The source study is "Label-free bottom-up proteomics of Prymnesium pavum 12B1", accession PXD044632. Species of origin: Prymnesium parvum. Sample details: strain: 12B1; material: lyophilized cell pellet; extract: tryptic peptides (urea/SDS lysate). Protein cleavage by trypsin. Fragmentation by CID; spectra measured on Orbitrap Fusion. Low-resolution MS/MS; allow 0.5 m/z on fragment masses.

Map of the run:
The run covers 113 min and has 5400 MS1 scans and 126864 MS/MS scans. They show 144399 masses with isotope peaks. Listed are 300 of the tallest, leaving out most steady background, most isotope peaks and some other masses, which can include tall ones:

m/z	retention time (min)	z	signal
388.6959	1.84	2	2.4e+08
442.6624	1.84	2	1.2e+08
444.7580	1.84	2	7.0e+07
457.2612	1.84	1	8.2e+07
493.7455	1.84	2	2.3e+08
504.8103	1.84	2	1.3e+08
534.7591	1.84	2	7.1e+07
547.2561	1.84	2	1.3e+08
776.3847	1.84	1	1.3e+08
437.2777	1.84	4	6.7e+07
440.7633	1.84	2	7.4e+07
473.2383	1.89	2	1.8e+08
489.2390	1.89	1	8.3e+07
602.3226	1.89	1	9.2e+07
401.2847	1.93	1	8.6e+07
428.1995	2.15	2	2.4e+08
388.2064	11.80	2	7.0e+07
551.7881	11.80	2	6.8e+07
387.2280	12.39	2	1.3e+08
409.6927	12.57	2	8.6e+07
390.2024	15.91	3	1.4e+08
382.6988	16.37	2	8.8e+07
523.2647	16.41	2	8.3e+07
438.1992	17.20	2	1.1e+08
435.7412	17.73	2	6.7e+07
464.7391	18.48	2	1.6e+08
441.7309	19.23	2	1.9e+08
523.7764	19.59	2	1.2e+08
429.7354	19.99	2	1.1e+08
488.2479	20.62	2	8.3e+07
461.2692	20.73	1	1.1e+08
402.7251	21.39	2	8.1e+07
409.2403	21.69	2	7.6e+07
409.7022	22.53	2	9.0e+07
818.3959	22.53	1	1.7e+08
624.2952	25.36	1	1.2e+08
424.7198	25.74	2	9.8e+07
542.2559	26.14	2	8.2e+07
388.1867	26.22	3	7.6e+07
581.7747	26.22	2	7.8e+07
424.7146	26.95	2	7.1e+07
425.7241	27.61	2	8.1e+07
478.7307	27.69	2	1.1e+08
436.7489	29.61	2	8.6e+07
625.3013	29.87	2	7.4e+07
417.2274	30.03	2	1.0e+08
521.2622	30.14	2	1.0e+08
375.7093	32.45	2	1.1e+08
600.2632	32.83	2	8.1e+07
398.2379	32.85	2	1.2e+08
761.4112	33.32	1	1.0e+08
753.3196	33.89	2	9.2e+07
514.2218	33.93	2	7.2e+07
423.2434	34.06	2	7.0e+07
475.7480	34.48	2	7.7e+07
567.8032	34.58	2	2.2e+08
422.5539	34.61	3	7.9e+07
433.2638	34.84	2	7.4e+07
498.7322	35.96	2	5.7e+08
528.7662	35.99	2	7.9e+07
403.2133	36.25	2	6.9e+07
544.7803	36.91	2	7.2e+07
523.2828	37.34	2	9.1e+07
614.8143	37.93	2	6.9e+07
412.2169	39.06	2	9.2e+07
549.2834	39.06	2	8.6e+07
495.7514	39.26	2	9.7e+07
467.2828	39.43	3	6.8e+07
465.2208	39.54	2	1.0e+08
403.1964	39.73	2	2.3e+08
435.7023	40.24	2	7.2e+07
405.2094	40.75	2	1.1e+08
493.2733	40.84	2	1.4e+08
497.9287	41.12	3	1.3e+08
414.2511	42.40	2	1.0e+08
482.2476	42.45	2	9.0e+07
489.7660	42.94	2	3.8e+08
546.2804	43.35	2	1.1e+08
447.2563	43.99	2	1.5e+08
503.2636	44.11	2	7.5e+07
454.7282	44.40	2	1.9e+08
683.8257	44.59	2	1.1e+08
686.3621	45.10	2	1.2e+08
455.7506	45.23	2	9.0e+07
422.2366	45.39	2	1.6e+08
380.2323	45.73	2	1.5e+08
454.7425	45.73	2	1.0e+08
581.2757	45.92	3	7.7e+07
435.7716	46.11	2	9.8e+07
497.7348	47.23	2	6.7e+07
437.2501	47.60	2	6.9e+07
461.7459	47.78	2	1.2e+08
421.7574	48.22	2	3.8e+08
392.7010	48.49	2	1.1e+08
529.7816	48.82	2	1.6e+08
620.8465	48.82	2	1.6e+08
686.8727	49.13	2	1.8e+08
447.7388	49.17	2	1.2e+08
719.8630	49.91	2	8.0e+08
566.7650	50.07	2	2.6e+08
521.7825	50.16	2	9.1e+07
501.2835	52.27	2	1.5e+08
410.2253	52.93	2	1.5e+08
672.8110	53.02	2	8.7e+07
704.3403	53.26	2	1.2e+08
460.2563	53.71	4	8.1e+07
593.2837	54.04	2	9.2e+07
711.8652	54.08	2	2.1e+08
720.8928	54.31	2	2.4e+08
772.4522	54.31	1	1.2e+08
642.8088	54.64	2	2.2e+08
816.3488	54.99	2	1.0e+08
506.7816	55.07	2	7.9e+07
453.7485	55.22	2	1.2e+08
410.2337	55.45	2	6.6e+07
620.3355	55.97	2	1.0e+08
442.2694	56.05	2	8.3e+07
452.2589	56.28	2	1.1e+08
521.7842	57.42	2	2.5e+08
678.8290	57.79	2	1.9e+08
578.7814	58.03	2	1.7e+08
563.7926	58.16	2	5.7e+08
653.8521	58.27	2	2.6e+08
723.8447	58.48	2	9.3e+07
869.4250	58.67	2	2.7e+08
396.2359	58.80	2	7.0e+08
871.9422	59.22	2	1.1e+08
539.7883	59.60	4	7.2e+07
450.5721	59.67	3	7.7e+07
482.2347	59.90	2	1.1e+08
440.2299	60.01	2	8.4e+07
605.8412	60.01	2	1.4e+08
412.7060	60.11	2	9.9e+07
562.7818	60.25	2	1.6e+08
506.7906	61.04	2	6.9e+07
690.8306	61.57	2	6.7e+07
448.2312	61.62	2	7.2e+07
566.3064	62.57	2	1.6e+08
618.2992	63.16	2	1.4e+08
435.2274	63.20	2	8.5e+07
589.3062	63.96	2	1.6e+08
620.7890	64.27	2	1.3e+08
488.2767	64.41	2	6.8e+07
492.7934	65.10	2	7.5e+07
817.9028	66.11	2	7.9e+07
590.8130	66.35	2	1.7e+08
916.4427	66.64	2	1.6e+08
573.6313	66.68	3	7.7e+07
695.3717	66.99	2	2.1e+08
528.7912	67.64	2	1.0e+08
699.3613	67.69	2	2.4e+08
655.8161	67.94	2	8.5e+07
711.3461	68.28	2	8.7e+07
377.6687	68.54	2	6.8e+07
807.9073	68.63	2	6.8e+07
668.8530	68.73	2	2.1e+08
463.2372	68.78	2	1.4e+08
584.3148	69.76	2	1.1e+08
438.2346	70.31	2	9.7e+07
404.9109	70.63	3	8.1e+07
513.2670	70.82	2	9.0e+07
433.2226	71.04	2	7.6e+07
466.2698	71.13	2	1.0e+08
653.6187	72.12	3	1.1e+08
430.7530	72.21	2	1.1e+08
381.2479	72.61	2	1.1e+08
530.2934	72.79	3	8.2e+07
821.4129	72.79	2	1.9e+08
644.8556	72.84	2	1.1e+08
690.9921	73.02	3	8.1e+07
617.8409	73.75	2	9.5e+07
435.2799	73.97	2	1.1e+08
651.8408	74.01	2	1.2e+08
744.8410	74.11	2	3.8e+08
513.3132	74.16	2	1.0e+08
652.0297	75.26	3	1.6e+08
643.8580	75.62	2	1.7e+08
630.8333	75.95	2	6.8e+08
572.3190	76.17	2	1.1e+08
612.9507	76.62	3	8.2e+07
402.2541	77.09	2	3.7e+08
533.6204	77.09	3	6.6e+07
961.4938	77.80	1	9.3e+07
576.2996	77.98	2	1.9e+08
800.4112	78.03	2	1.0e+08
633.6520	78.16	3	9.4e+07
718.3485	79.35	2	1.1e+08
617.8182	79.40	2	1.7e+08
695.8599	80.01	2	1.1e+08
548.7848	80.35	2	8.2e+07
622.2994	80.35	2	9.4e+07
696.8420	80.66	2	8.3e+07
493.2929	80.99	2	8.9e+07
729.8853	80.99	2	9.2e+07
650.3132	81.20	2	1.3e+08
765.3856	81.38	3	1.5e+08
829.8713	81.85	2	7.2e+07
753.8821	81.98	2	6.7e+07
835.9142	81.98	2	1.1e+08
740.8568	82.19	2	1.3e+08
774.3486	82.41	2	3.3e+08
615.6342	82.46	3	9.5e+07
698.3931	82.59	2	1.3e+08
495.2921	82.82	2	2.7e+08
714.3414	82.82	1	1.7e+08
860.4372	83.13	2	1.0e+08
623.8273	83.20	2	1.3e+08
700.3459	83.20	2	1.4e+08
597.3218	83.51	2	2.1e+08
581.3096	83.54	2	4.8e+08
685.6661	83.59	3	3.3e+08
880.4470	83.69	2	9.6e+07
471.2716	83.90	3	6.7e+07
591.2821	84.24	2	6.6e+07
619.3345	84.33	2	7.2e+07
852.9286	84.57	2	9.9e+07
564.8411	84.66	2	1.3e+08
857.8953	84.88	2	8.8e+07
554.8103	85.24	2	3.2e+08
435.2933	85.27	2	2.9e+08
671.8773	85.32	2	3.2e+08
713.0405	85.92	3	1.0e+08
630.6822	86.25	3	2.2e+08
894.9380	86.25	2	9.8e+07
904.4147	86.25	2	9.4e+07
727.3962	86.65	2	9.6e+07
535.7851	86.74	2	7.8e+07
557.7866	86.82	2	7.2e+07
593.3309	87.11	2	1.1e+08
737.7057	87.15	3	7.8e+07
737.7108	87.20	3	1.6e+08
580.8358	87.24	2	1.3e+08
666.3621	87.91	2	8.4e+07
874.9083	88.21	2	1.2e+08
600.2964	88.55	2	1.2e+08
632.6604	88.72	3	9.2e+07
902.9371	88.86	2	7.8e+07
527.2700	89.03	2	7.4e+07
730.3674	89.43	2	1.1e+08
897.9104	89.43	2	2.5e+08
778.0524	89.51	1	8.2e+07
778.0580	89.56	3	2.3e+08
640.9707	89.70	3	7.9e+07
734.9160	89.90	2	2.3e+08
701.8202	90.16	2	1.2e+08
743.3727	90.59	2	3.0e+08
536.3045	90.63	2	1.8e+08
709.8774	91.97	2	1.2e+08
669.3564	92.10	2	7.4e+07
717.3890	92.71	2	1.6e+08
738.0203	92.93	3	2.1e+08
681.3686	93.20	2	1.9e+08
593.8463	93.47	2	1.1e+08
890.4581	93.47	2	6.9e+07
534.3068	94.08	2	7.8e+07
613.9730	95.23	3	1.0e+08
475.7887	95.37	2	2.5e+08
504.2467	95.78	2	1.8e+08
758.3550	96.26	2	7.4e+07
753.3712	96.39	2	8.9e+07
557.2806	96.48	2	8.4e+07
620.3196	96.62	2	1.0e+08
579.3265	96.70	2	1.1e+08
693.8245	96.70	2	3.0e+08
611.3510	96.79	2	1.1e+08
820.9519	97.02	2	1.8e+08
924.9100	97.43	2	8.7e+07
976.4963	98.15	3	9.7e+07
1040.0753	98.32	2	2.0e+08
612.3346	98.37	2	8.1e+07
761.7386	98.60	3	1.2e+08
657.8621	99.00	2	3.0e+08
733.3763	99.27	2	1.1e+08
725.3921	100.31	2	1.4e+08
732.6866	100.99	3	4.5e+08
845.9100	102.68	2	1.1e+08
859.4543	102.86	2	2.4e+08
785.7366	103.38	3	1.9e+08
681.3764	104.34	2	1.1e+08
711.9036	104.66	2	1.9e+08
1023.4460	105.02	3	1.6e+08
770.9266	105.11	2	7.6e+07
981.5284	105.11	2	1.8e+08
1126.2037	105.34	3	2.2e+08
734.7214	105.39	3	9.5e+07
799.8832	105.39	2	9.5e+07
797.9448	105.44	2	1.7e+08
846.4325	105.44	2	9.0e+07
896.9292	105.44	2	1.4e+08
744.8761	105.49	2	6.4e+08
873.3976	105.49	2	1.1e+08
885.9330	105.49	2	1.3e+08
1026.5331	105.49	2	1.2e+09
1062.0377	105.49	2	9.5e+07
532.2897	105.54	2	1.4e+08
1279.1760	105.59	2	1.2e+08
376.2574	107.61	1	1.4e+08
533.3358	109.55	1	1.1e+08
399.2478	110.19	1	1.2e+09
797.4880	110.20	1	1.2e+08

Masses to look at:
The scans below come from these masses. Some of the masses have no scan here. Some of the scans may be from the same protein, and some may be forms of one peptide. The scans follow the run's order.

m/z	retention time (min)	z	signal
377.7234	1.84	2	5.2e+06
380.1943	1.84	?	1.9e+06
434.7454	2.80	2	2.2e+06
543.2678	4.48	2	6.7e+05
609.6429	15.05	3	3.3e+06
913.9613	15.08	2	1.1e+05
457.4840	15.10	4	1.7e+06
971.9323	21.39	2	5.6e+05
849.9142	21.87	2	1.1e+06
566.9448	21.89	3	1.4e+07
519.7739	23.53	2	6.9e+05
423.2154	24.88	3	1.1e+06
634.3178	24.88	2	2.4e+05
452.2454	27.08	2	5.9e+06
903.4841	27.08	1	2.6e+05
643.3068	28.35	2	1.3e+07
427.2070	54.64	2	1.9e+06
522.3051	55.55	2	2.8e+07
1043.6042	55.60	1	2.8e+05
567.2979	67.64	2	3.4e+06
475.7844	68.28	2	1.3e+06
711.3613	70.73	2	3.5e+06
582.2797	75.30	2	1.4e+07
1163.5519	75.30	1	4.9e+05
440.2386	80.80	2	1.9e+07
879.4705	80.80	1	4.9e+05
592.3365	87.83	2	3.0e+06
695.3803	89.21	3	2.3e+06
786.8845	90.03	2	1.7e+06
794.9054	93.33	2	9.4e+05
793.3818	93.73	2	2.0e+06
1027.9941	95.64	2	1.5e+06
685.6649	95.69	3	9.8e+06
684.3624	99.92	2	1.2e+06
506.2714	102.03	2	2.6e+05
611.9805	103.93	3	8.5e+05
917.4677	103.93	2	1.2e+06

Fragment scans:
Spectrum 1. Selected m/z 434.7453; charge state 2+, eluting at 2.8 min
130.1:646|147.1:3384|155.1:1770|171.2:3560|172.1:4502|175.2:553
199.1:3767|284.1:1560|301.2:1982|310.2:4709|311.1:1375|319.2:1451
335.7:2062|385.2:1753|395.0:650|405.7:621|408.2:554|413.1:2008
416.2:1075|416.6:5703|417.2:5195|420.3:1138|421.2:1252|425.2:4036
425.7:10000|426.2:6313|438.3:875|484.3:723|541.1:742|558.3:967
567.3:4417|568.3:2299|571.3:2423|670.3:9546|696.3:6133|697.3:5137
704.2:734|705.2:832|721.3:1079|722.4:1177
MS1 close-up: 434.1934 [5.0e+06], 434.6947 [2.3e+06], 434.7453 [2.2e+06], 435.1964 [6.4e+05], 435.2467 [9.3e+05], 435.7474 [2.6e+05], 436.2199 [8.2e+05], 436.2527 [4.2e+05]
Best candidate: VVVSAEHK
ID confidence: 99%
From: DJ-1/PfpI domain-containing protein (AB1Y20_013795, A0AB34IGT6)
Peak assignments:
147.1 y(1)
284.1 y(2)
413.1 y(3)
484.3 y(4)
571.3 y(5)
670.3 y(6)
335.7 y(6)++
199.1 b(2)
385.2 b(4)
722.4 b(7)
130.1 y(1)-NH3
438.3 b(5)-H2O
567.3 b(6)-H2O
171.2 a(2)
425.7 precursor-H2O++

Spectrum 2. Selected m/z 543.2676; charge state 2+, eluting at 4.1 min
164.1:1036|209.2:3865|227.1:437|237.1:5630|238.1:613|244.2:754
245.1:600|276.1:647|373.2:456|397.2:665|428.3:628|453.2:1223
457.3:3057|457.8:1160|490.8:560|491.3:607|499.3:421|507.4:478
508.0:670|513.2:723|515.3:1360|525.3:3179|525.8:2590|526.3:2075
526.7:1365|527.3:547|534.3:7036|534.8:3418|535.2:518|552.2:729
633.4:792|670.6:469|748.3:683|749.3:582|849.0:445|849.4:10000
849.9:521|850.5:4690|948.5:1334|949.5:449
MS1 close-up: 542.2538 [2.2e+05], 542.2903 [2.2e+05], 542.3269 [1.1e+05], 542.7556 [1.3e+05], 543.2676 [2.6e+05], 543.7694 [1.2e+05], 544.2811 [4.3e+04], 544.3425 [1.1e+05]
Best candidate: HVTDVSNASR
ID confidence: 99%
From: glycerol kinase (AB1Y20_011420, A0AB34IQ28)
Peak assignments:
633.4 y(6)
748.3 y(7)
849.4 y(8)
948.5 y(9)
237.1 b(2)
453.2 b(4)
552.2 b(5)
244.2 y(2)-H2O
209.2 a(2)
949.5 y(9) M+1

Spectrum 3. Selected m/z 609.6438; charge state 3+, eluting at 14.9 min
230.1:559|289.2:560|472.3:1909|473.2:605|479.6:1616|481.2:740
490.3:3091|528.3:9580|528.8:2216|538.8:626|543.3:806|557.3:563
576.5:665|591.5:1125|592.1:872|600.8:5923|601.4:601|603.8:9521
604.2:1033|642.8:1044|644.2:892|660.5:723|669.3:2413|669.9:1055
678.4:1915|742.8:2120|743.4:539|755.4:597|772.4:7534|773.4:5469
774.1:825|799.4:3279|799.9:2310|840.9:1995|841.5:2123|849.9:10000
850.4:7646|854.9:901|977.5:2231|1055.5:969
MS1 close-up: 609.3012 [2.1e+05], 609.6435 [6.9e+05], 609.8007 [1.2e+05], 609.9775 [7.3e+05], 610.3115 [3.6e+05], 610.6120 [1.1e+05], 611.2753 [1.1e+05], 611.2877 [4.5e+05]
Best candidate: KTLEAGGDGPKPADNTQK
ID confidence: 99%
From: Uncharacterized protein (AB1Y20_002008, A0AB34JA13)
Peak assignments:
490.3 y(4)
773.4 y(7)
1055.5 y(10)
642.8 y(13)++
678.4 y(14)++
742.8 y(15)++
799.4 y(16)++
849.9 y(17)++
230.1 b(2)
472.3 b(4)
543.3 b(5)
772.4 b(8)
576.5 b(12)++
660.5 b(14)-H2O++
528.3 y(10)++ or b(11)++
669.3 b(14)++ or y(14)-H2O++
840.9 b(17)++ or y(17)-H2O++
603.8 precursor-H2O+++

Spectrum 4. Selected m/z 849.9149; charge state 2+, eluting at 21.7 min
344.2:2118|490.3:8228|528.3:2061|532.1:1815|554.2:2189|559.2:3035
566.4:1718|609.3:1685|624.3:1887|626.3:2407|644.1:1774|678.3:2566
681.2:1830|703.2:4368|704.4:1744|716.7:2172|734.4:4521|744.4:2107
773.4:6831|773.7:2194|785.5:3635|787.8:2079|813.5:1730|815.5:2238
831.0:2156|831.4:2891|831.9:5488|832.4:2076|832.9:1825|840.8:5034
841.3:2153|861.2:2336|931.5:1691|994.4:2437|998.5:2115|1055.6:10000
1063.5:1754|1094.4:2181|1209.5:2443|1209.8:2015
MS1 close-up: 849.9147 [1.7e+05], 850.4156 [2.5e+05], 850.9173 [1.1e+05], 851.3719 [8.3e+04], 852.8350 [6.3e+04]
Compared with scan 3, the neutral mass is about 128.09 Da lighter. Recurring here: scan 3's y(4), y(7), y(10) and y(14)++. Moved by the same mass: that scan's b(4) to 344.2 (b(3) here).
Best candidate: TLEAGGDGPKPADNTQK
ID confidence: 90%
From: Uncharacterized protein (AB1Y20_002008, A0AB34JA13)
Peak assignments:
490.3 y(4)
773.4 y(7)
998.5 y(9)
1055.6 y(10)
528.3 y(10)++
678.3 y(14)++
344.2 b(3)
1209.5 b(13)
626.3 b(7)-H2O
840.8 precursor-H2O++

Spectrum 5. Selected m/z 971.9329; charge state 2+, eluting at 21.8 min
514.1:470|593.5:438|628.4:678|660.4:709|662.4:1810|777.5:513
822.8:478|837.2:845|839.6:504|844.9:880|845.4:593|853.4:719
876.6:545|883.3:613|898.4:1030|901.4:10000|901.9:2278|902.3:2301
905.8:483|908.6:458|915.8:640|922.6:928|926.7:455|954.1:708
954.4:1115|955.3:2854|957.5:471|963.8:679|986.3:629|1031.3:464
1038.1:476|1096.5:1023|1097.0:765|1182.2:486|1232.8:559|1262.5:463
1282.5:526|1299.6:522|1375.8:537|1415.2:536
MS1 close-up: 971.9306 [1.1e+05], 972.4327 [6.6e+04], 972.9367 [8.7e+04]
Best candidate: unassigned

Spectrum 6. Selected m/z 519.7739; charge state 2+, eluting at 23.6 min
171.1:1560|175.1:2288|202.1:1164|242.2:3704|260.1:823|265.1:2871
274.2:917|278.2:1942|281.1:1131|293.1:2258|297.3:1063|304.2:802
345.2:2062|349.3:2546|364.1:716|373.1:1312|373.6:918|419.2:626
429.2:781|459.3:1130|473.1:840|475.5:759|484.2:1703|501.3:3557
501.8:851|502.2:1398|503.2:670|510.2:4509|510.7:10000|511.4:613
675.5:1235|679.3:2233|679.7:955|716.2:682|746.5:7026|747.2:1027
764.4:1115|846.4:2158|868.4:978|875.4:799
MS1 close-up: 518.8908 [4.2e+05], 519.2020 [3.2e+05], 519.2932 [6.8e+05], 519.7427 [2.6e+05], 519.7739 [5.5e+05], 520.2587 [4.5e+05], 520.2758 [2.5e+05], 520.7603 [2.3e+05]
Best candidate: YEATDIAKK
ID confidence: 99%
From: Ribosomal protein L14e domain-containing protein (AB1Y20_003749, A0AB34J7U6)
Peak assignments:
459.3 y(4)
675.5 y(6)
746.5 y(7)
293.1 b(2)
364.1 b(3)
764.4 b(7)
429.2 y(8)-H2O++
875.4 b(8)-NH3
265.1 a(2)
510.7 precursor-H2O++

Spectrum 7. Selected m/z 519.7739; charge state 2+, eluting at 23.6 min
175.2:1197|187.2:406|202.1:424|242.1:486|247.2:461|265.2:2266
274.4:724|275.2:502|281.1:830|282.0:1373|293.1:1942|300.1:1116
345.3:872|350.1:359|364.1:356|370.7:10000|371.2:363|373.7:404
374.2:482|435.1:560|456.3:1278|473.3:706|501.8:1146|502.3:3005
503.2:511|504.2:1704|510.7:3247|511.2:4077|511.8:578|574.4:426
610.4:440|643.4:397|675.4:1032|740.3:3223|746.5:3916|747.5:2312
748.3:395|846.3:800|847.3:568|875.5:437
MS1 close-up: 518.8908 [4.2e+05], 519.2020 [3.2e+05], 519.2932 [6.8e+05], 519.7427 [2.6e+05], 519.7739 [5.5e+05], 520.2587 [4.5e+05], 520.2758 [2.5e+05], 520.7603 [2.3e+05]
Same precursor as scan 6 and at about the same time. Shared peaks include that scan's b(2), b(3), y(6) and y(7).
Best candidate: YEATDIAKK
ID confidence: 99%
From: Ribosomal protein L14e domain-containing protein (AB1Y20_003749, A0AB34J7U6)
Peak assignments:
574.4 y(5)
675.4 y(6)
746.5 y(7)
293.1 b(2)
364.1 b(3)
265.2 a(2)
511.2 precursor-H2O++
747.5 y(7) M+1

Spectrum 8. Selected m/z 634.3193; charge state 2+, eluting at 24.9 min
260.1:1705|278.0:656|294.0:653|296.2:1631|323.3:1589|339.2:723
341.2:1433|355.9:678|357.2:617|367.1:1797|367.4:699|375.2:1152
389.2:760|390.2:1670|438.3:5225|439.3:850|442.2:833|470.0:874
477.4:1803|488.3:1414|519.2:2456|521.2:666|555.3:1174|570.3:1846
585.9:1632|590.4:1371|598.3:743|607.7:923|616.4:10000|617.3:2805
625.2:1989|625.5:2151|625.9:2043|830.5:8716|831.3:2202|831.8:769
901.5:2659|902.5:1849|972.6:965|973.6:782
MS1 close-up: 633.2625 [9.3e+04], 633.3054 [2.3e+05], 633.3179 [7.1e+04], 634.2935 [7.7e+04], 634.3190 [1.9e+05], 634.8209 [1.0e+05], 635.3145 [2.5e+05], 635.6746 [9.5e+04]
Best candidate: ASHAAPTTDALGR
ID confidence: 85%
From: Allantoicase domain-containing protein (AB1Y20_002903, A0AB34JAF7)
Peak assignments:
367.4 y(7)++
830.5 y(8)
901.5 y(9)
972.6 y(10)
555.3 y(11)++
296.2 b(3)
438.3 b(5)
339.2 a(4)
625.5 precursor-H2O++
439.3 b(5) M+1
831.3 y(8) M+1
902.5 y(9) M+1

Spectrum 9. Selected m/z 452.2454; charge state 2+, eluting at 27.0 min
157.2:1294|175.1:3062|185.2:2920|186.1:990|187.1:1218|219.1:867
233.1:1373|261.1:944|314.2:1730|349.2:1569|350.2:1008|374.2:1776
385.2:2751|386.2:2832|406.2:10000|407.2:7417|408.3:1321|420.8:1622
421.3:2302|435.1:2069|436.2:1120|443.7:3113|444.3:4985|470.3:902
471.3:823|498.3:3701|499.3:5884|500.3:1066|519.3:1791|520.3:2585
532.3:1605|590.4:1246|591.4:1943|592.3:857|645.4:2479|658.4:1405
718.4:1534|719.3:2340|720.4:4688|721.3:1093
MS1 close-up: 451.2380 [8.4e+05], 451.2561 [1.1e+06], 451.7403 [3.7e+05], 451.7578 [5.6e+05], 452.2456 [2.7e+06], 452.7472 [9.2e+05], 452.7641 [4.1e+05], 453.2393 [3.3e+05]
Best candidate: LAEAIGSSR
ID confidence: 99%
From: DJ-1/PfpI domain-containing protein (AB1Y20_013795, A0AB34IGT6)
Peak assignments:
175.1 y(1)
349.2 y(3)
406.2 y(4)
519.3 y(5)
590.4 y(6)
719.3 y(7)
185.2 b(2)
314.2 b(3)
385.2 b(4)
498.3 b(5)
470.3 a(5)
157.2 a(2) or y(1)-H2O

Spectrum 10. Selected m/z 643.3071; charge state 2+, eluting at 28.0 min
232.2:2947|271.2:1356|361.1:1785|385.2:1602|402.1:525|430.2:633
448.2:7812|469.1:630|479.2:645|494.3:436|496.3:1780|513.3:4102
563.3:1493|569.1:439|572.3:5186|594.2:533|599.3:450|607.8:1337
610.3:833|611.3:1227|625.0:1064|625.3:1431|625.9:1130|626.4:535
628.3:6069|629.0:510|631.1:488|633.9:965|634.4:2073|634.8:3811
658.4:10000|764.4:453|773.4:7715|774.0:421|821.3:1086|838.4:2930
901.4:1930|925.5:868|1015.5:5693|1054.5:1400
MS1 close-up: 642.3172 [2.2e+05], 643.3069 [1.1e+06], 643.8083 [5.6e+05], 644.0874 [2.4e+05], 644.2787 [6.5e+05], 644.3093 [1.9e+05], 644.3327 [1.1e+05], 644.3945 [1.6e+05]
Best candidate: AAQNQDPISEGR
ID confidence: 99%
From: Transmembrane protein 242 (AB1Y20_011342, A0AB34IQ85)
Peak assignments:
232.2 y(2)
361.1 y(3)
448.2 y(4)
658.4 y(6)
773.4 y(7)
901.4 y(8)
1015.5 y(9)
572.3 y(10)++
607.8 y(11)++
271.2 b(3)
385.2 b(4)
513.3 b(5)
628.3 b(6)
838.4 b(8)
925.5 b(9)
1054.5 b(10)
430.2 y(4)-H2O
563.3 y(10)-H2O++
496.3 b(5)-NH3
610.3 b(6)-H2O
611.3 b(6)-NH3
821.3 b(8)-NH3
634.8 precursor-H2O++

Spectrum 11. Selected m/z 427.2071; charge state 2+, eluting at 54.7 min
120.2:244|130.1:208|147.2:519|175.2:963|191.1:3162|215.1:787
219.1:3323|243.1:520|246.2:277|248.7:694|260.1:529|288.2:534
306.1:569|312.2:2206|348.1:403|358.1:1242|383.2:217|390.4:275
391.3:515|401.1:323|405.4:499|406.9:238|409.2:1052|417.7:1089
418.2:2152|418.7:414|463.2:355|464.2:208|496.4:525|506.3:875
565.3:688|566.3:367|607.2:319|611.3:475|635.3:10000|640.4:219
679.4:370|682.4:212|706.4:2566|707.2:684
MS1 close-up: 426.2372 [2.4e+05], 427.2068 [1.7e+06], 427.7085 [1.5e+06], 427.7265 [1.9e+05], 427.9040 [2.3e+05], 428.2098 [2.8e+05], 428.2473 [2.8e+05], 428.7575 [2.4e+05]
Best candidate: FAEDMIK
ID confidence: 99%
From: Nucleotidyl transferase domain-containing protein (AB1Y20_008607, A0AB34ITQ4)
Peak assignments:
147.2 y(1)
260.1 y(2)
391.3 y(3)
506.3 y(4)
635.3 y(5)
706.4 y(6)
219.1 b(2)
348.1 b(3)
463.2 b(4)
130.1 y(1)-NH3
243.1 y(2)-NH3
191.1 a(2)
679.4 a(6)
418.2 precursor-H2O++

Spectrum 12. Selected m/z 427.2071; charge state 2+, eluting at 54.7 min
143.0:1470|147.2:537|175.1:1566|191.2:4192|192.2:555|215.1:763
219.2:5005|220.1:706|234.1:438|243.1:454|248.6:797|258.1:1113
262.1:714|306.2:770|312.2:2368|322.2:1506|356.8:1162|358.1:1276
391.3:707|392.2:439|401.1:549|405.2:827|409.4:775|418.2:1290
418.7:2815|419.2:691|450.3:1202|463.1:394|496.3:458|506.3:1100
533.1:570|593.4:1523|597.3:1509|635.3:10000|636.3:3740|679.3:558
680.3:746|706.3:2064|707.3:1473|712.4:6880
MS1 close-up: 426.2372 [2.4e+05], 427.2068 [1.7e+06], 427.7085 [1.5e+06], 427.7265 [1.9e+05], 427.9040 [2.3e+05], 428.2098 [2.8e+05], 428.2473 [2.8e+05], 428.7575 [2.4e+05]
The same precursor as scan 11 and at about the same time. Shared peaks include that scan's b(2), b(4), y(1), y(3), y(4), y(5) and y(6).
Best candidate: FAEDMIK
ID confidence: 99%
From: Nucleotidyl transferase domain-containing protein (AB1Y20_008607, A0AB34ITQ4)
Peak assignments:
147.2 y(1)
391.3 y(3)
506.3 y(4)
635.3 y(5)
706.3 y(6)
219.2 b(2)
463.1 b(4)
243.1 y(2)-NH3
191.2 a(2)
679.3 a(6)
418.2 precursor-H2O++
636.3 y(5) M+1

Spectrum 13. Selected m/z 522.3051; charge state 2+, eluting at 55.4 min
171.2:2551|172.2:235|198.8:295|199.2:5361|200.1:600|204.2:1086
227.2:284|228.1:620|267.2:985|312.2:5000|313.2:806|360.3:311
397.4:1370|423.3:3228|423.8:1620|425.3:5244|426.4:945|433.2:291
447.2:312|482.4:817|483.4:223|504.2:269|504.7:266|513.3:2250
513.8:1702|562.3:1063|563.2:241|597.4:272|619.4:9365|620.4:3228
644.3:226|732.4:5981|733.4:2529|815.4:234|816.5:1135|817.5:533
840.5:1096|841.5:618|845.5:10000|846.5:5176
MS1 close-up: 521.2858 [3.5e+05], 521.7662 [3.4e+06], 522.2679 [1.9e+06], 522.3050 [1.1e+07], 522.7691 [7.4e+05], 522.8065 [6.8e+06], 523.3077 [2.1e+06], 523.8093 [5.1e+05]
Best candidate: VVIIGDSGVGK
ID confidence: 99%
From: Uncharacterized protein (AB1Y20_002008, A0AB34JA13)
Peak assignments:
204.2 y(2)
360.3 y(4)
447.2 y(5)
562.3 y(6)
619.4 y(7)
732.4 y(8)
845.5 y(9)
423.3 y(9)++
199.2 b(2)
312.2 b(3)
425.3 b(4)
482.4 b(5)
597.4 b(6)
840.5 b(9)
171.2 a(2)
397.4 a(4)
513.3 precursor-H2O++
426.4 b(4) M+1
483.4 b(5) M+1
563.2 y(6) M+1
620.4 y(7) M+1
733.4 y(8) M+1
841.5 b(9) M+1
846.5 y(9) M+1

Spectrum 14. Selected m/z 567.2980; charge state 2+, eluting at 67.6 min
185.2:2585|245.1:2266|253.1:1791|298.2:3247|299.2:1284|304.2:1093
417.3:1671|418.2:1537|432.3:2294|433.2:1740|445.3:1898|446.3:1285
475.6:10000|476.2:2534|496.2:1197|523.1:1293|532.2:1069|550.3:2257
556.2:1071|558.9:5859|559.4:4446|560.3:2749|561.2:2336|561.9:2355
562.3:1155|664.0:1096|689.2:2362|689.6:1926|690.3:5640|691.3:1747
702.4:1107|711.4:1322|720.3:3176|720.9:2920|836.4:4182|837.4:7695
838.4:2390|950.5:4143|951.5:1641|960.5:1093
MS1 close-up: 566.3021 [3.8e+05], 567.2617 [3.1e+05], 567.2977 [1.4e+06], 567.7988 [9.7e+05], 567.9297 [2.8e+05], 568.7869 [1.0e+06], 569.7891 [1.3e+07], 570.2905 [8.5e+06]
Best candidate: LALFEQQER
ID confidence: 99%
From: Ferredoxin (AB1Y20_004818, A0AB34IZD3)
Peak assignments:
304.2 y(2)
432.3 y(3)
560.3 y(4)
689.2 y(5)
836.4 y(6)
475.6 y(7)++
185.2 b(2)
298.2 b(3)
445.3 b(4)
702.4 b(6)
417.3 a(4)

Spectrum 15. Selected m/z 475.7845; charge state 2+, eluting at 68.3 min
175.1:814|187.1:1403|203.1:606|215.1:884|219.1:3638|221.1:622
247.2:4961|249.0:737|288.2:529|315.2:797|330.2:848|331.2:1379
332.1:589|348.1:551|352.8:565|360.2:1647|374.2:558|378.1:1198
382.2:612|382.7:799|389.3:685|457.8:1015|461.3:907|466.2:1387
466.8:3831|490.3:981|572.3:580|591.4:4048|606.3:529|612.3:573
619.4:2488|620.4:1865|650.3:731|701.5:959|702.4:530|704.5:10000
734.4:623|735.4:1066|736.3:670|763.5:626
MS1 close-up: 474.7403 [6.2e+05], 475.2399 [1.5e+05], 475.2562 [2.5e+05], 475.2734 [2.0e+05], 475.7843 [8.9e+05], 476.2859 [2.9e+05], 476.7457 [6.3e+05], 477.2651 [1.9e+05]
Best candidate: VFITTTLR
ID confidence: 99%
From: Anoctamin transmembrane domain-containing protein (AB1Y20_020382, A0AB34JXU6)
Peak assignments:
175.1 y(1)
288.2 y(2)
389.3 y(3)
490.3 y(4)
591.4 y(5)
704.5 y(6)
352.8 y(6)++
247.2 b(2)
360.2 b(3)
461.3 b(4)
219.1 a(2)
466.8 precursor-H2O++

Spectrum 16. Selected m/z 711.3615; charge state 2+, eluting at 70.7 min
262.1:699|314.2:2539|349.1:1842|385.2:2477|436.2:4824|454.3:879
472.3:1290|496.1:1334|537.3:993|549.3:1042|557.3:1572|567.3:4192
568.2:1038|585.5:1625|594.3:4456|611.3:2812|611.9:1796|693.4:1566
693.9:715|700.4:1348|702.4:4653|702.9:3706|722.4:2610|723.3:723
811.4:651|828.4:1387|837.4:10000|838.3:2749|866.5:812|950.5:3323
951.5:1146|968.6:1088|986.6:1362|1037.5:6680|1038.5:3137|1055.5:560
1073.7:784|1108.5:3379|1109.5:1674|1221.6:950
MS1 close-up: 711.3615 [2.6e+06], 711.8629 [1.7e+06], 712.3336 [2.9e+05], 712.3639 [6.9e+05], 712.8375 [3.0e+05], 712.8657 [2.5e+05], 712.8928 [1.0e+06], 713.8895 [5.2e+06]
Best candidate: SLLASIDQGTSSSR
ID confidence: 99%
From: glycerol kinase (AB1Y20_011420, A0AB34IQ28)
Peak assignments:
262.1 y(2)
349.1 y(3)
436.2 y(4)
537.3 y(5)
594.3 y(6)
722.4 y(7)
837.4 y(8)
950.5 y(9)
1037.5 y(10)
1108.5 y(11)
1221.6 y(12)
611.3 y(12)++
314.2 b(3)
385.2 b(4)
472.3 b(5)
585.5 b(6)
700.4 b(7)
828.4 b(8)
986.6 b(10)
1073.7 b(11)
454.3 b(5)-H2O
567.3 b(6)-H2O
811.4 b(8)-NH3
968.6 b(10)-H2O
1055.5 b(11)-H2O
557.3 a(6)
702.4 precursor-H2O++
568.2 b(6)-H2O M+1
723.3 y(7) M+1
838.3 y(8) M+1
951.5 y(9) M+1
1038.5 y(10) M+1
1109.5 y(11) M+1

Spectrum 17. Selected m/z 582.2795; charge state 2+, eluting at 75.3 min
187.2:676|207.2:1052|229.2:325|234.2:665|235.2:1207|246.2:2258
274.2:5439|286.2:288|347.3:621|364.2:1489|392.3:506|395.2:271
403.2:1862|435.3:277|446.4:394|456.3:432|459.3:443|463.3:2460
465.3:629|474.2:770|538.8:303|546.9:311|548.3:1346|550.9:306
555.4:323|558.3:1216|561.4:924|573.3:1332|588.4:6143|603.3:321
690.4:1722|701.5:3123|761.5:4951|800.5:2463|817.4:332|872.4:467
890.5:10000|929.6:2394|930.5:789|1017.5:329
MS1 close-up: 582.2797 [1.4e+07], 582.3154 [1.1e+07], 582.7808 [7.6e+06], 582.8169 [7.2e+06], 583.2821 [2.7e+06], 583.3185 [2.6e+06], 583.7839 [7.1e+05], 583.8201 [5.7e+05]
Best candidate: SWEAEDVLSK
ID confidence: 99%
From: Ribosomal protein L14e domain-containing protein (AB1Y20_003749, A0AB34J7U6)
Peak assignments:
234.2 y(2)
347.3 y(3)
446.4 y(4)
561.4 y(5)
690.4 y(6)
761.5 y(7)
890.5 y(8)
538.8 y(9)++
274.2 b(2)
403.2 b(3)
474.2 b(4)
603.3 b(5)
817.4 b(7)
930.5 b(8)
1017.5 b(9)
872.4 y(8)-H2O
456.3 b(4)-H2O
246.2 a(2)
573.3 precursor-H2O++

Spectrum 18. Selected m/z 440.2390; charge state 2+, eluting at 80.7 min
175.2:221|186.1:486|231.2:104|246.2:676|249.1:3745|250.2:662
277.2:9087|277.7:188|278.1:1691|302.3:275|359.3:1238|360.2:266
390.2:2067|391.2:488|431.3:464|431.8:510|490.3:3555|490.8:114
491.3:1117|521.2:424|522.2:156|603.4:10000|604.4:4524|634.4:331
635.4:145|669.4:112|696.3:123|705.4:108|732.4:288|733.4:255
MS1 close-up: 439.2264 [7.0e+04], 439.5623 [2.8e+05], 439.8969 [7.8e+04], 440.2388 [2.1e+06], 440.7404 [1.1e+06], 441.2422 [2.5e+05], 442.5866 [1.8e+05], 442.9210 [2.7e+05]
Best candidate: FEIMLAR
ID confidence: 99%
From: Ribosomal protein L14e domain-containing protein (AB1Y20_003749, A0AB34J7U6)
Peak assignments:
175.2 y(1)
246.2 y(2)
359.3 y(3)
490.3 y(4)
603.4 y(5)
302.3 y(5)++
732.4 y(6)
277.2 b(2)
390.2 b(3)
521.2 b(4)
634.4 b(5)
705.4 b(6)
249.1 a(2)
431.3 precursor-H2O++
360.2 y(3) M+1
391.2 b(3) M+1
522.2 b(4) M+1
604.4 y(5) M+1
635.4 b(5) M+1

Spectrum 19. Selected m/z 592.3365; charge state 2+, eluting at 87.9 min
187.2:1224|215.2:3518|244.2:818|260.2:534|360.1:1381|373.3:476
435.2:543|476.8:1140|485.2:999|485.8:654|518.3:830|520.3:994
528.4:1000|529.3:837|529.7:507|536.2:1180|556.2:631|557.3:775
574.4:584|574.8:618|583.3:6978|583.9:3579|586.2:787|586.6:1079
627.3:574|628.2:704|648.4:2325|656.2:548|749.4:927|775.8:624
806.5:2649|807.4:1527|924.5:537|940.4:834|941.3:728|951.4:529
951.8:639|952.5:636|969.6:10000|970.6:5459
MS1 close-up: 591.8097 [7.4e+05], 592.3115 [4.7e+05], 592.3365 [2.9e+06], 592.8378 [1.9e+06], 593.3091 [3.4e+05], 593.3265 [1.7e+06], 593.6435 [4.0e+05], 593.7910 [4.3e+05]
Best candidate: ITYGTGAFLLK
ID confidence: 99%
From: glycerol kinase (AB1Y20_011420, A0AB34IQ28)
Peak assignments:
260.2 y(2)
373.3 y(3)
520.3 y(4)
648.4 y(6)
749.4 y(7)
806.5 y(8)
969.6 y(9)
485.2 y(9)++
215.2 b(2)
435.2 b(4)
536.2 b(5)
924.5 b(9)
574.4 y(5)-NH3
952.5 y(9)-NH3
360.1 b(3)-H2O
518.3 b(5)-H2O
187.2 a(2)
583.3 precursor-H2O++
807.4 y(8) M+1
970.6 y(9) M+1

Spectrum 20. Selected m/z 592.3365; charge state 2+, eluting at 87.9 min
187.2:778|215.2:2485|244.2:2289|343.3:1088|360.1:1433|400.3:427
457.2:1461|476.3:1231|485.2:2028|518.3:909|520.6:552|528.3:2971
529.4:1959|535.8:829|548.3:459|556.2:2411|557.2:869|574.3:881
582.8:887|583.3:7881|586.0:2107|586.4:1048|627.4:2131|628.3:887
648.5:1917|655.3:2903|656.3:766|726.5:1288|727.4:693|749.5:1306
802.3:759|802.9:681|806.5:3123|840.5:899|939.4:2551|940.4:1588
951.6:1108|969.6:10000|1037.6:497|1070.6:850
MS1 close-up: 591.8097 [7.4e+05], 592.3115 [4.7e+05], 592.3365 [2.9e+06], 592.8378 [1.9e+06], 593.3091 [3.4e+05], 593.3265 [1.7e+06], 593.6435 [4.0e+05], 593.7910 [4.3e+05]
The same precursor as scan 19 and at about the same time. Shared peaks include scan 19's b(2), y(6), y(7), y(8), y(9) and y(9)++.
Best candidate: ITYGTGAFLLK
ID confidence: 99%
From: glycerol kinase (AB1Y20_011420, A0AB34IQ28)
Peak assignments:
648.5 y(6)
749.5 y(7)
806.5 y(8)
969.6 y(9)
485.2 y(9)++
1070.6 y(10)
535.8 y(10)++
215.2 b(2)
1037.6 b(10)
951.6 y(9)-H2O
476.3 y(9)-H2O++
518.3 b(5)-H2O
187.2 a(2)
583.3 precursor-H2O++

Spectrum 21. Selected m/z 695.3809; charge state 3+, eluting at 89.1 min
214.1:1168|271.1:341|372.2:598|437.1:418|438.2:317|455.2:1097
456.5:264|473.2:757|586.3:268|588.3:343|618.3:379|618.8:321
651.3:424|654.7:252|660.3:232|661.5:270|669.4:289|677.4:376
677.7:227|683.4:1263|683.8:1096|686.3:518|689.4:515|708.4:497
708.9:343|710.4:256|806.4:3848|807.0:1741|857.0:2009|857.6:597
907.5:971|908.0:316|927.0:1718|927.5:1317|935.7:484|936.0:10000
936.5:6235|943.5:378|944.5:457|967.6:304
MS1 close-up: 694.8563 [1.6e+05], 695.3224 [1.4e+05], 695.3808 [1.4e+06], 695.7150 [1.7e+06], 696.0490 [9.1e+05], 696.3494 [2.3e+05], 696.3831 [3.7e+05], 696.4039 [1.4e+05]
Best candidate: NVGTTPVPSTHGLLSTVLYK
ID confidence: 90%
From: glycerol kinase (AB1Y20_011420, A0AB34IQ28)
Peak assignments:
710.4 y(6)
936.5 y(8)
708.4 y(13)++
806.4 y(15)++
857.0 y(16)++
907.5 y(17)++
936.0 y(18)++
214.1 b(2)
271.1 b(3)
372.2 b(4)
473.2 b(5)
669.4 b(7)
927.0 y(18)-H2O++
455.2 b(5)-H2O

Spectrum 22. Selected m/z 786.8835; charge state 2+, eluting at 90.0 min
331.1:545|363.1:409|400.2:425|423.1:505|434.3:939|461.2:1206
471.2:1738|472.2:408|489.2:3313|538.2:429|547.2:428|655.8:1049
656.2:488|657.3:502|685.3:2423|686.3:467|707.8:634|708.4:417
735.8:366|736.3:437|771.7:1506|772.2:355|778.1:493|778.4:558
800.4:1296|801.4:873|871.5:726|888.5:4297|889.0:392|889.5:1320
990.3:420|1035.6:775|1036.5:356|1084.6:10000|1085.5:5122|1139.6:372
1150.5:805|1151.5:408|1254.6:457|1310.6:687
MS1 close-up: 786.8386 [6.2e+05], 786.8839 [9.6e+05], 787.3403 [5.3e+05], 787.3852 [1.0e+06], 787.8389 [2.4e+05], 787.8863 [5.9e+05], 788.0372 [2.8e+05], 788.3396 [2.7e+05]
Best candidate: ASC[+57.0215]GLPVSTYFSGVK
ID confidence: 90%
From: glycerol kinase (AB1Y20_011420, A0AB34IQ28)
Peak assignments:
888.5 y(8)
1084.6 y(10)
1254.6 y(12)
707.8 y(13)++
489.2 b(5)
685.3 b(7)
772.2 b(8)
1036.5 b(10)
871.5 y(8)-NH3
471.2 b(5)-H2O
1310.6 b(13)-NH3
461.2 a(5)
657.3 a(7)
778.1 precursor-H2O++
686.3 b(7) M+1
1085.5 y(10) M+1

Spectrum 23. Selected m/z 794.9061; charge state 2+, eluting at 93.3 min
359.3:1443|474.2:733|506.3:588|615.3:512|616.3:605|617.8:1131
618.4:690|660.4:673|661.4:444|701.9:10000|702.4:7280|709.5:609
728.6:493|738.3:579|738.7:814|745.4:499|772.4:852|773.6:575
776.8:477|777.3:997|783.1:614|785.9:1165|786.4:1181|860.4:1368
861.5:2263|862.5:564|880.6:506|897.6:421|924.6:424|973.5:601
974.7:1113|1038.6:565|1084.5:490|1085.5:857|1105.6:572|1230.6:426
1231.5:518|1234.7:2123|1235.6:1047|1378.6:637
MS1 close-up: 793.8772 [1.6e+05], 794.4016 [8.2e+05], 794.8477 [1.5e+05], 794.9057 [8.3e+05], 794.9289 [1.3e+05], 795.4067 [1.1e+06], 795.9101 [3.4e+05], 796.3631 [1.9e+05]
Best candidate: SVPAPVSAGMSVFSPR
ID confidence: 90%
From: glycerol kinase (AB1Y20_011420, A0AB34IQ28)
Peak assignments:
359.3 y(3)
506.3 y(4)
1038.6 y(10)
1234.7 y(12)
617.8 y(12)++
701.9 y(14)++
709.5 b(8)
897.6 b(10)
1230.6 b(13)
785.9 precursor-H2O++
1235.6 y(12) M+1

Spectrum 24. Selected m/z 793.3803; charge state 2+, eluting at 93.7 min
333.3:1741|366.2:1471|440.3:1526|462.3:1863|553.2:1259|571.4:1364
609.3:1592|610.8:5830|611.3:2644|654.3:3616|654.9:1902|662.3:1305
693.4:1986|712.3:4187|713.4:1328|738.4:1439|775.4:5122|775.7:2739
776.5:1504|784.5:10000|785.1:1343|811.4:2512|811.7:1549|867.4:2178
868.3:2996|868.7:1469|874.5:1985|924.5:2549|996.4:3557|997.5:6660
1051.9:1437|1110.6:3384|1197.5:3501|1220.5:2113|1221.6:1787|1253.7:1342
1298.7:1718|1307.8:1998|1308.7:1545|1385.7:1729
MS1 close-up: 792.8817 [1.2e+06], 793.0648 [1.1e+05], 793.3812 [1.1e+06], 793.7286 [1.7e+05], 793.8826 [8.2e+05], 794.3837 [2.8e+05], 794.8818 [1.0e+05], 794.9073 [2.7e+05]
Best candidate: FMSPQALVSDAEYK
ID confidence: 90%
From: Nucleotidyl transferase domain-containing protein (AB1Y20_008607, A0AB34ITQ4)
Peak assignments:
712.3 y(6)
811.4 y(7)
924.5 y(8)
1220.5 y(11)
610.8 y(11)++
1307.8 y(12)
654.3 y(12)++
366.2 b(3)
662.3 b(6)
775.4 b(7)
874.5 b(8)
553.2 y(10)-H2O++
784.5 precursor-H2O++
713.4 y(6) M+1
1221.6 y(11) M+1
1308.7 y(12) M+1

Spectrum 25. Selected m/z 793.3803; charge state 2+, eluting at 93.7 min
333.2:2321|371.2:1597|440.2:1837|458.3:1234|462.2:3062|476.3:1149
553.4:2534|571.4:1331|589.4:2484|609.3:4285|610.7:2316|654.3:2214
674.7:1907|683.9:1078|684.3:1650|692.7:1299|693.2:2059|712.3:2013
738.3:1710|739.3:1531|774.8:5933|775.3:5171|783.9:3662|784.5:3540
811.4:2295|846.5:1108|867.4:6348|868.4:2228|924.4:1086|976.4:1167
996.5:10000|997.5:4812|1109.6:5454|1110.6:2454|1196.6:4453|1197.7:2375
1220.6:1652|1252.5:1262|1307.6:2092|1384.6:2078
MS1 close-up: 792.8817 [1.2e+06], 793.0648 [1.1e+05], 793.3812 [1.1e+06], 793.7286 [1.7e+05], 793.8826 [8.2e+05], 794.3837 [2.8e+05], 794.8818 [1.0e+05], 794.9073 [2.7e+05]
Best candidate: LSSTSLEEEFESVK picked at isotope +1
ID confidence: 90%
From: ABC1 atypical kinase-like domain-containing protein (AB1Y20_015845, A0AB34JZP6)
Peak assignments:
333.2 y(3)
462.2 y(4)
609.3 y(5)
738.3 y(6)
867.4 y(7)
996.5 y(8)
1109.6 y(9)
1196.6 y(10)
1384.6 y(12)
692.7 y(12)++
476.3 b(5)
589.4 b(6)
976.4 b(9)
1252.5 b(11)
683.9 y(12)-H2O++
371.2 b(4)-H2O
458.3 b(5)-H2O
571.4 b(6)-H2O
783.9 precursor-H2O++
868.4 y(7) M+1
997.5 y(8) M+1
1110.6 y(9) M+1
1197.7 y(10) M+1

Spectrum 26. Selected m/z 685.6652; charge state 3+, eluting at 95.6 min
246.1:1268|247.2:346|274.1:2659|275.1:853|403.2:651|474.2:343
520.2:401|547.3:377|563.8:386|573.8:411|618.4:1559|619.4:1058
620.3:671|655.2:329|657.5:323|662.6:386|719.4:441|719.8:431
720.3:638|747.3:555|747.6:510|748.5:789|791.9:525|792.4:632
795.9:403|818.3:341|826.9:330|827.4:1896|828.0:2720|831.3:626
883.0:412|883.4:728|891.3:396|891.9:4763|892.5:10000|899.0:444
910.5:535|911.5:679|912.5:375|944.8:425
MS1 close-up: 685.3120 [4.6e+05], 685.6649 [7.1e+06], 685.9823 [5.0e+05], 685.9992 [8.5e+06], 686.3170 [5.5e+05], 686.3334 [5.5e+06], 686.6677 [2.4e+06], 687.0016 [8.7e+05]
Against scan 17, the neutral mass is about 891.43 Da heavier. Recurring here: scan 17's b(2), b(3) and b(4).
Best candidate: SWEAEDVLSKYEATDIAK
ID confidence: 99%
From: Ribosomal protein L14e domain-containing protein (AB1Y20_003749, A0AB34J7U6)
Peak assignments:
547.3 y(5)
618.4 y(6)
827.4 y(15)++
891.9 y(16)++
274.1 b(2)
403.2 b(3)
474.2 b(4)
719.4 b(12)++
892.5 y(8)-H2O
246.1 a(2)

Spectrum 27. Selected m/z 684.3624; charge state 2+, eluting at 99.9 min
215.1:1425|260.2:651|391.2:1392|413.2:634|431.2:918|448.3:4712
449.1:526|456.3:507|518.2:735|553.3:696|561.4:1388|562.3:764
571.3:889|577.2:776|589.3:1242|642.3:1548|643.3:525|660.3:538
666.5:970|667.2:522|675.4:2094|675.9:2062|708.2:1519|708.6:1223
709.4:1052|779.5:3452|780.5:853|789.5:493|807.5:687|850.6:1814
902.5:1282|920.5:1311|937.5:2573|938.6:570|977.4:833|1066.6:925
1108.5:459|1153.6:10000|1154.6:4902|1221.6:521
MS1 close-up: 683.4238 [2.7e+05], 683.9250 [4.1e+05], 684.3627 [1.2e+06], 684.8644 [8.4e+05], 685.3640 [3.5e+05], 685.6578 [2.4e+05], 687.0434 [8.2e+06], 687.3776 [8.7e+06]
Best candidate: TISESAAFIGMLK
ID confidence: 99%
From: DJ-1/PfpI domain-containing protein (AB1Y20_013795, A0AB34IGT6)
Peak assignments:
260.2 y(2)
391.2 y(3)
448.3 y(4)
561.4 y(5)
708.6 y(6)
779.5 y(7)
850.6 y(8)
937.5 y(9)
1066.6 y(10)
1153.6 y(11)
577.2 y(11)++
215.1 b(2)
431.2 b(4)
518.2 b(5)
589.3 b(6)
660.3 b(7)
807.5 b(8)
920.5 b(9)
977.4 b(10)
1108.5 b(11)
1221.6 b(12)
413.2 b(4)-H2O
571.3 b(6)-H2O
642.3 b(7)-H2O
789.5 b(8)-H2O
902.5 b(9)-H2O
675.4 precursor-H2O++
449.1 y(4) M+1
780.5 y(7) M+1
938.6 y(9) M+1
1154.6 y(11) M+1

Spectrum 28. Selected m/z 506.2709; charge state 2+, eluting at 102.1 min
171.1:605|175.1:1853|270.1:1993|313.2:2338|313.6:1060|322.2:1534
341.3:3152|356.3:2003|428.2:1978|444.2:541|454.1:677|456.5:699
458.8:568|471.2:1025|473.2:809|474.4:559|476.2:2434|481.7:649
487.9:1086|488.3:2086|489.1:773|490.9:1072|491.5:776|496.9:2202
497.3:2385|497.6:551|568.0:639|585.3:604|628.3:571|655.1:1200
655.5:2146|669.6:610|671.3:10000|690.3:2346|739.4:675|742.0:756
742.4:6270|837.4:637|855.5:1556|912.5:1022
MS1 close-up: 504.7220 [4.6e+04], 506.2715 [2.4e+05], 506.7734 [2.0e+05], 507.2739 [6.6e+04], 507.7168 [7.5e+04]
Best candidate: VGLAYWFR
ID confidence: 99%
From: Anoctamin transmembrane domain-containing protein (AB1Y20_020382, A0AB34JXU6)
Peak assignments:
175.1 y(1)
322.2 y(2)
671.3 y(4)
742.4 y(5)
855.5 y(6)
428.2 y(6)++
912.5 y(7)
270.1 b(3)
341.3 b(4)
690.3 b(6)
837.4 b(7)
313.2 a(4)
497.3 precursor-H2O++

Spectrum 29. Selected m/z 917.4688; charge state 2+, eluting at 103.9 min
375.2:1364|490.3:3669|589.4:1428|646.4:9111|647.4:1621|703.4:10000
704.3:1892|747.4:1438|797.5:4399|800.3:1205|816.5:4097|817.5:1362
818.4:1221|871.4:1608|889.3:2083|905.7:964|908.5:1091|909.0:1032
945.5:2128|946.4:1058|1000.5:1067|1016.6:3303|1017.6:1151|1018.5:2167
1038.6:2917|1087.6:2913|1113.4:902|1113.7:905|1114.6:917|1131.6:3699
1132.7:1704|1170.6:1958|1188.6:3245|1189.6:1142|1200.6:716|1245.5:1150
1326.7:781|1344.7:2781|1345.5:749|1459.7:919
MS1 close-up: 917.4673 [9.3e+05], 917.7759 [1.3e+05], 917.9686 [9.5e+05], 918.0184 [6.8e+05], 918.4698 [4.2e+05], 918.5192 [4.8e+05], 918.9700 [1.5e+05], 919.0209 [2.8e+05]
Best candidate: TAATSAMLAAELGGVDSLR
ID confidence: 99%
From: glycerol kinase (AB1Y20_011420, A0AB34IQ28)
Peak assignments:
375.2 y(3)
490.3 y(4)
589.4 y(5)
646.4 y(6)
703.4 y(7)
816.5 y(8)
945.5 y(9)
1016.6 y(10)
1087.6 y(11)
1200.6 y(12)
747.4 b(8)
889.3 b(10)
1018.5 b(11)
1131.6 b(12)
1188.6 b(13)
1245.5 b(14)
1344.7 b(15)
1459.7 b(16)
871.4 b(10)-H2O
1000.5 b(11)-H2O
1170.6 b(13)-H2O
1326.7 b(15)-H2O
908.5 precursor-H2O++
647.4 y(6) M+1
704.3 y(7) M+1
817.5 y(8) M+1
946.4 y(9) M+1
1017.6 y(10) M+1
1132.7 b(12) M+1
1189.6 b(13) M+1
1345.5 b(15) M+1

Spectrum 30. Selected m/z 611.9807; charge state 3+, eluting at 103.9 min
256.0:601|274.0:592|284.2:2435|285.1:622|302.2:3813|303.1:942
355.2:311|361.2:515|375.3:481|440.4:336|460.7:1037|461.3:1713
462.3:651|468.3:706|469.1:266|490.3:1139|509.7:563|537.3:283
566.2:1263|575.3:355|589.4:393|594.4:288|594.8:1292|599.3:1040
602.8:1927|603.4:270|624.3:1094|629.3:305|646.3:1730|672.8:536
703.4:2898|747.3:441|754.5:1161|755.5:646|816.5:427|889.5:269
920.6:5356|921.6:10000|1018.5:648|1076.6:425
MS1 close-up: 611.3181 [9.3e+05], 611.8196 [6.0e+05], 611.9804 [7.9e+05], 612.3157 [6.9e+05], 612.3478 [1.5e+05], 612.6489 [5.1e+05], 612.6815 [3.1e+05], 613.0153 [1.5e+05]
The same neutral mass as scan 29, in a different charge state and at about the same time. Shared peaks include scan 29's b(10), b(11), y(3), y(4), y(5), y(6), y(7) and y(8).
Best candidate: TAATSAMLAAELGGVDSLR
ID confidence: 90%
From: glycerol kinase (AB1Y20_011420, A0AB34IQ28)
Peak assignments:
375.3 y(3)
490.3 y(4)
589.4 y(5)
646.3 y(6)
703.4 y(7)
816.5 y(8)
747.3 b(8)
889.5 b(10)
1018.5 b(11)
509.7 b(11)++
566.2 b(12)++
594.8 b(13)++
672.8 b(15)++
629.3 y(6)-NH3

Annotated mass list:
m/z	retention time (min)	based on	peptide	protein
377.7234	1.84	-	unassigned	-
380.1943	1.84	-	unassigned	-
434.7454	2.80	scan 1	VVVSAEHK	DJ-1/PfpI domain-containing protein (A0AB34IGT6)
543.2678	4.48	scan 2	HVTDVSNASR	glycerol kinase (A0AB34IQ28)
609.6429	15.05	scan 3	KTLEAGGDGPKPADNTQK	Uncharacterized protein (A0AB34JA13)
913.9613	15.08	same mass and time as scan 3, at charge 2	KTLEAGGDGPKPADNTQK	Uncharacterized protein (A0AB34JA13)
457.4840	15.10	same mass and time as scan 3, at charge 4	KTLEAGGDGPKPADNTQK	Uncharacterized protein (A0AB34JA13)
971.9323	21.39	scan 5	unassigned	-
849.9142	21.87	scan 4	TLEAGGDGPKPADNTQK	Uncharacterized protein (A0AB34JA13)
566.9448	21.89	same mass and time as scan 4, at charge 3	TLEAGGDGPKPADNTQK	Uncharacterized protein (A0AB34JA13)
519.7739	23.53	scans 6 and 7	YEATDIAKK	Ribosomal protein L14e domain-containing protein (A0AB34J7U6)
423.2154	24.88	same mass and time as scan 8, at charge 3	ASHAAPTTDALGR	Allantoicase domain-containing protein (A0AB34JAF7)
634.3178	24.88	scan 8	ASHAAPTTDALGR	Allantoicase domain-containing protein (A0AB34JAF7)
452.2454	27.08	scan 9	LAEAIGSSR	DJ-1/PfpI domain-containing protein (A0AB34IGT6)
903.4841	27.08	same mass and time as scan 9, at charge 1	LAEAIGSSR	DJ-1/PfpI domain-containing protein (A0AB34IGT6)
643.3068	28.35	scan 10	AAQNQDPISEGR	Transmembrane protein 242 (A0AB34IQ85)
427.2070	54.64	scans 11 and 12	FAEDMIK	Nucleotidyl transferase domain-containing protein (A0AB34ITQ4)
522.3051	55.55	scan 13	VVIIGDSGVGK	Uncharacterized protein (A0AB34JA13)
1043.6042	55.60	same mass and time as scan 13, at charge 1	VVIIGDSGVGK	Uncharacterized protein (A0AB34JA13)
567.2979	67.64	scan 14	LALFEQQER	Ferredoxin (A0AB34IZD3)
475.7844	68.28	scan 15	VFITTTLR	Anoctamin transmembrane domain-containing protein (A0AB34JXU6)
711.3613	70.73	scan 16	SLLASIDQGTSSSR	glycerol kinase (A0AB34IQ28)
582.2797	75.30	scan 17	SWEAEDVLSK	Ribosomal protein L14e domain-containing protein (A0AB34J7U6)
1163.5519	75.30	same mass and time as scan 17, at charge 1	SWEAEDVLSK	Ribosomal protein L14e domain-containing protein (A0AB34J7U6)
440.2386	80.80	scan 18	FEIMLAR	Ribosomal protein L14e domain-containing protein (A0AB34J7U6)
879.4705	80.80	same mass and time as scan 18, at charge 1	FEIMLAR	Ribosomal protein L14e domain-containing protein (A0AB34J7U6)
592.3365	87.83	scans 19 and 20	ITYGTGAFLLK	glycerol kinase (A0AB34IQ28)
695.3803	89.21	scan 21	NVGTTPVPSTHGLLSTVLYK	glycerol kinase (A0AB34IQ28)
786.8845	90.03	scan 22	ASC[+57.0215]GLPVSTYFSGVK	glycerol kinase (A0AB34IQ28)
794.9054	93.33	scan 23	SVPAPVSAGMSVFSPR	glycerol kinase (A0AB34IQ28)
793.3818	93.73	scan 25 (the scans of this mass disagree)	LSSTSLEEEFESVK picked at isotope +1	ABC1 atypical kinase-like domain-containing protein (A0AB34JZP6)
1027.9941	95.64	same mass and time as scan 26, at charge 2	SWEAEDVLSKYEATDIAK	Ribosomal protein L14e domain-containing protein (A0AB34J7U6)
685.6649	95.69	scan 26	SWEAEDVLSKYEATDIAK	Ribosomal protein L14e domain-containing protein (A0AB34J7U6)
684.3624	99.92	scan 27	TISESAAFIGMLK	DJ-1/PfpI domain-containing protein (A0AB34IGT6)
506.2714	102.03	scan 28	VGLAYWFR	Anoctamin transmembrane domain-containing protein (A0AB34JXU6)
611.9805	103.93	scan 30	TAATSAMLAAELGGVDSLR	glycerol kinase (A0AB34IQ28)
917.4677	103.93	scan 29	TAATSAMLAAELGGVDSLR	glycerol kinase (A0AB34IQ28)

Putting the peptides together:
- Scans 1, 9 and 27: 3 peptides of DJ-1/PfpI domain-containing protein (AB1Y20_013795, A0AB34IGT6). These scans cover residues 77-89, 131-139 and 145-152 of its 189 residues.
- Scans 2, 16, 19, 20, 21, 22, 23, 29 and 30: 7 peptides of glycerol kinase (AB1Y20_011420, A0AB34IQ28). These scans cover residues 25-38, 131-164, 208-217, 293-323 and 491-506 of its 533 residues.
- Scans 3, 4 and 13: 3 peptides of Uncharacterized protein (AB1Y20_002008, A0AB34JA13). These scans cover residues 32-42 and 197-214 of its 230 residues.
- Scans 6, 7, 17, 18 and 26: 4 peptides of Ribosomal protein L14e domain-containing protein (AB1Y20_003749, A0AB34J7U6). These scans cover residues 88-106 and 122-128 of its 140 residues.
- Scans 11, 12 and 24: 2 peptides of Nucleotidyl transferase domain-containing protein (AB1Y20_008607, A0AB34ITQ4). These scans cover residues 94-100 and 242-255 of its 365 residues.
- Scans 15 and 28: 2 peptides of Anoctamin transmembrane domain-containing protein (AB1Y20_020382, A0AB34JXU6). These scans cover residues 399-406 and 759-766 of its 815 residues.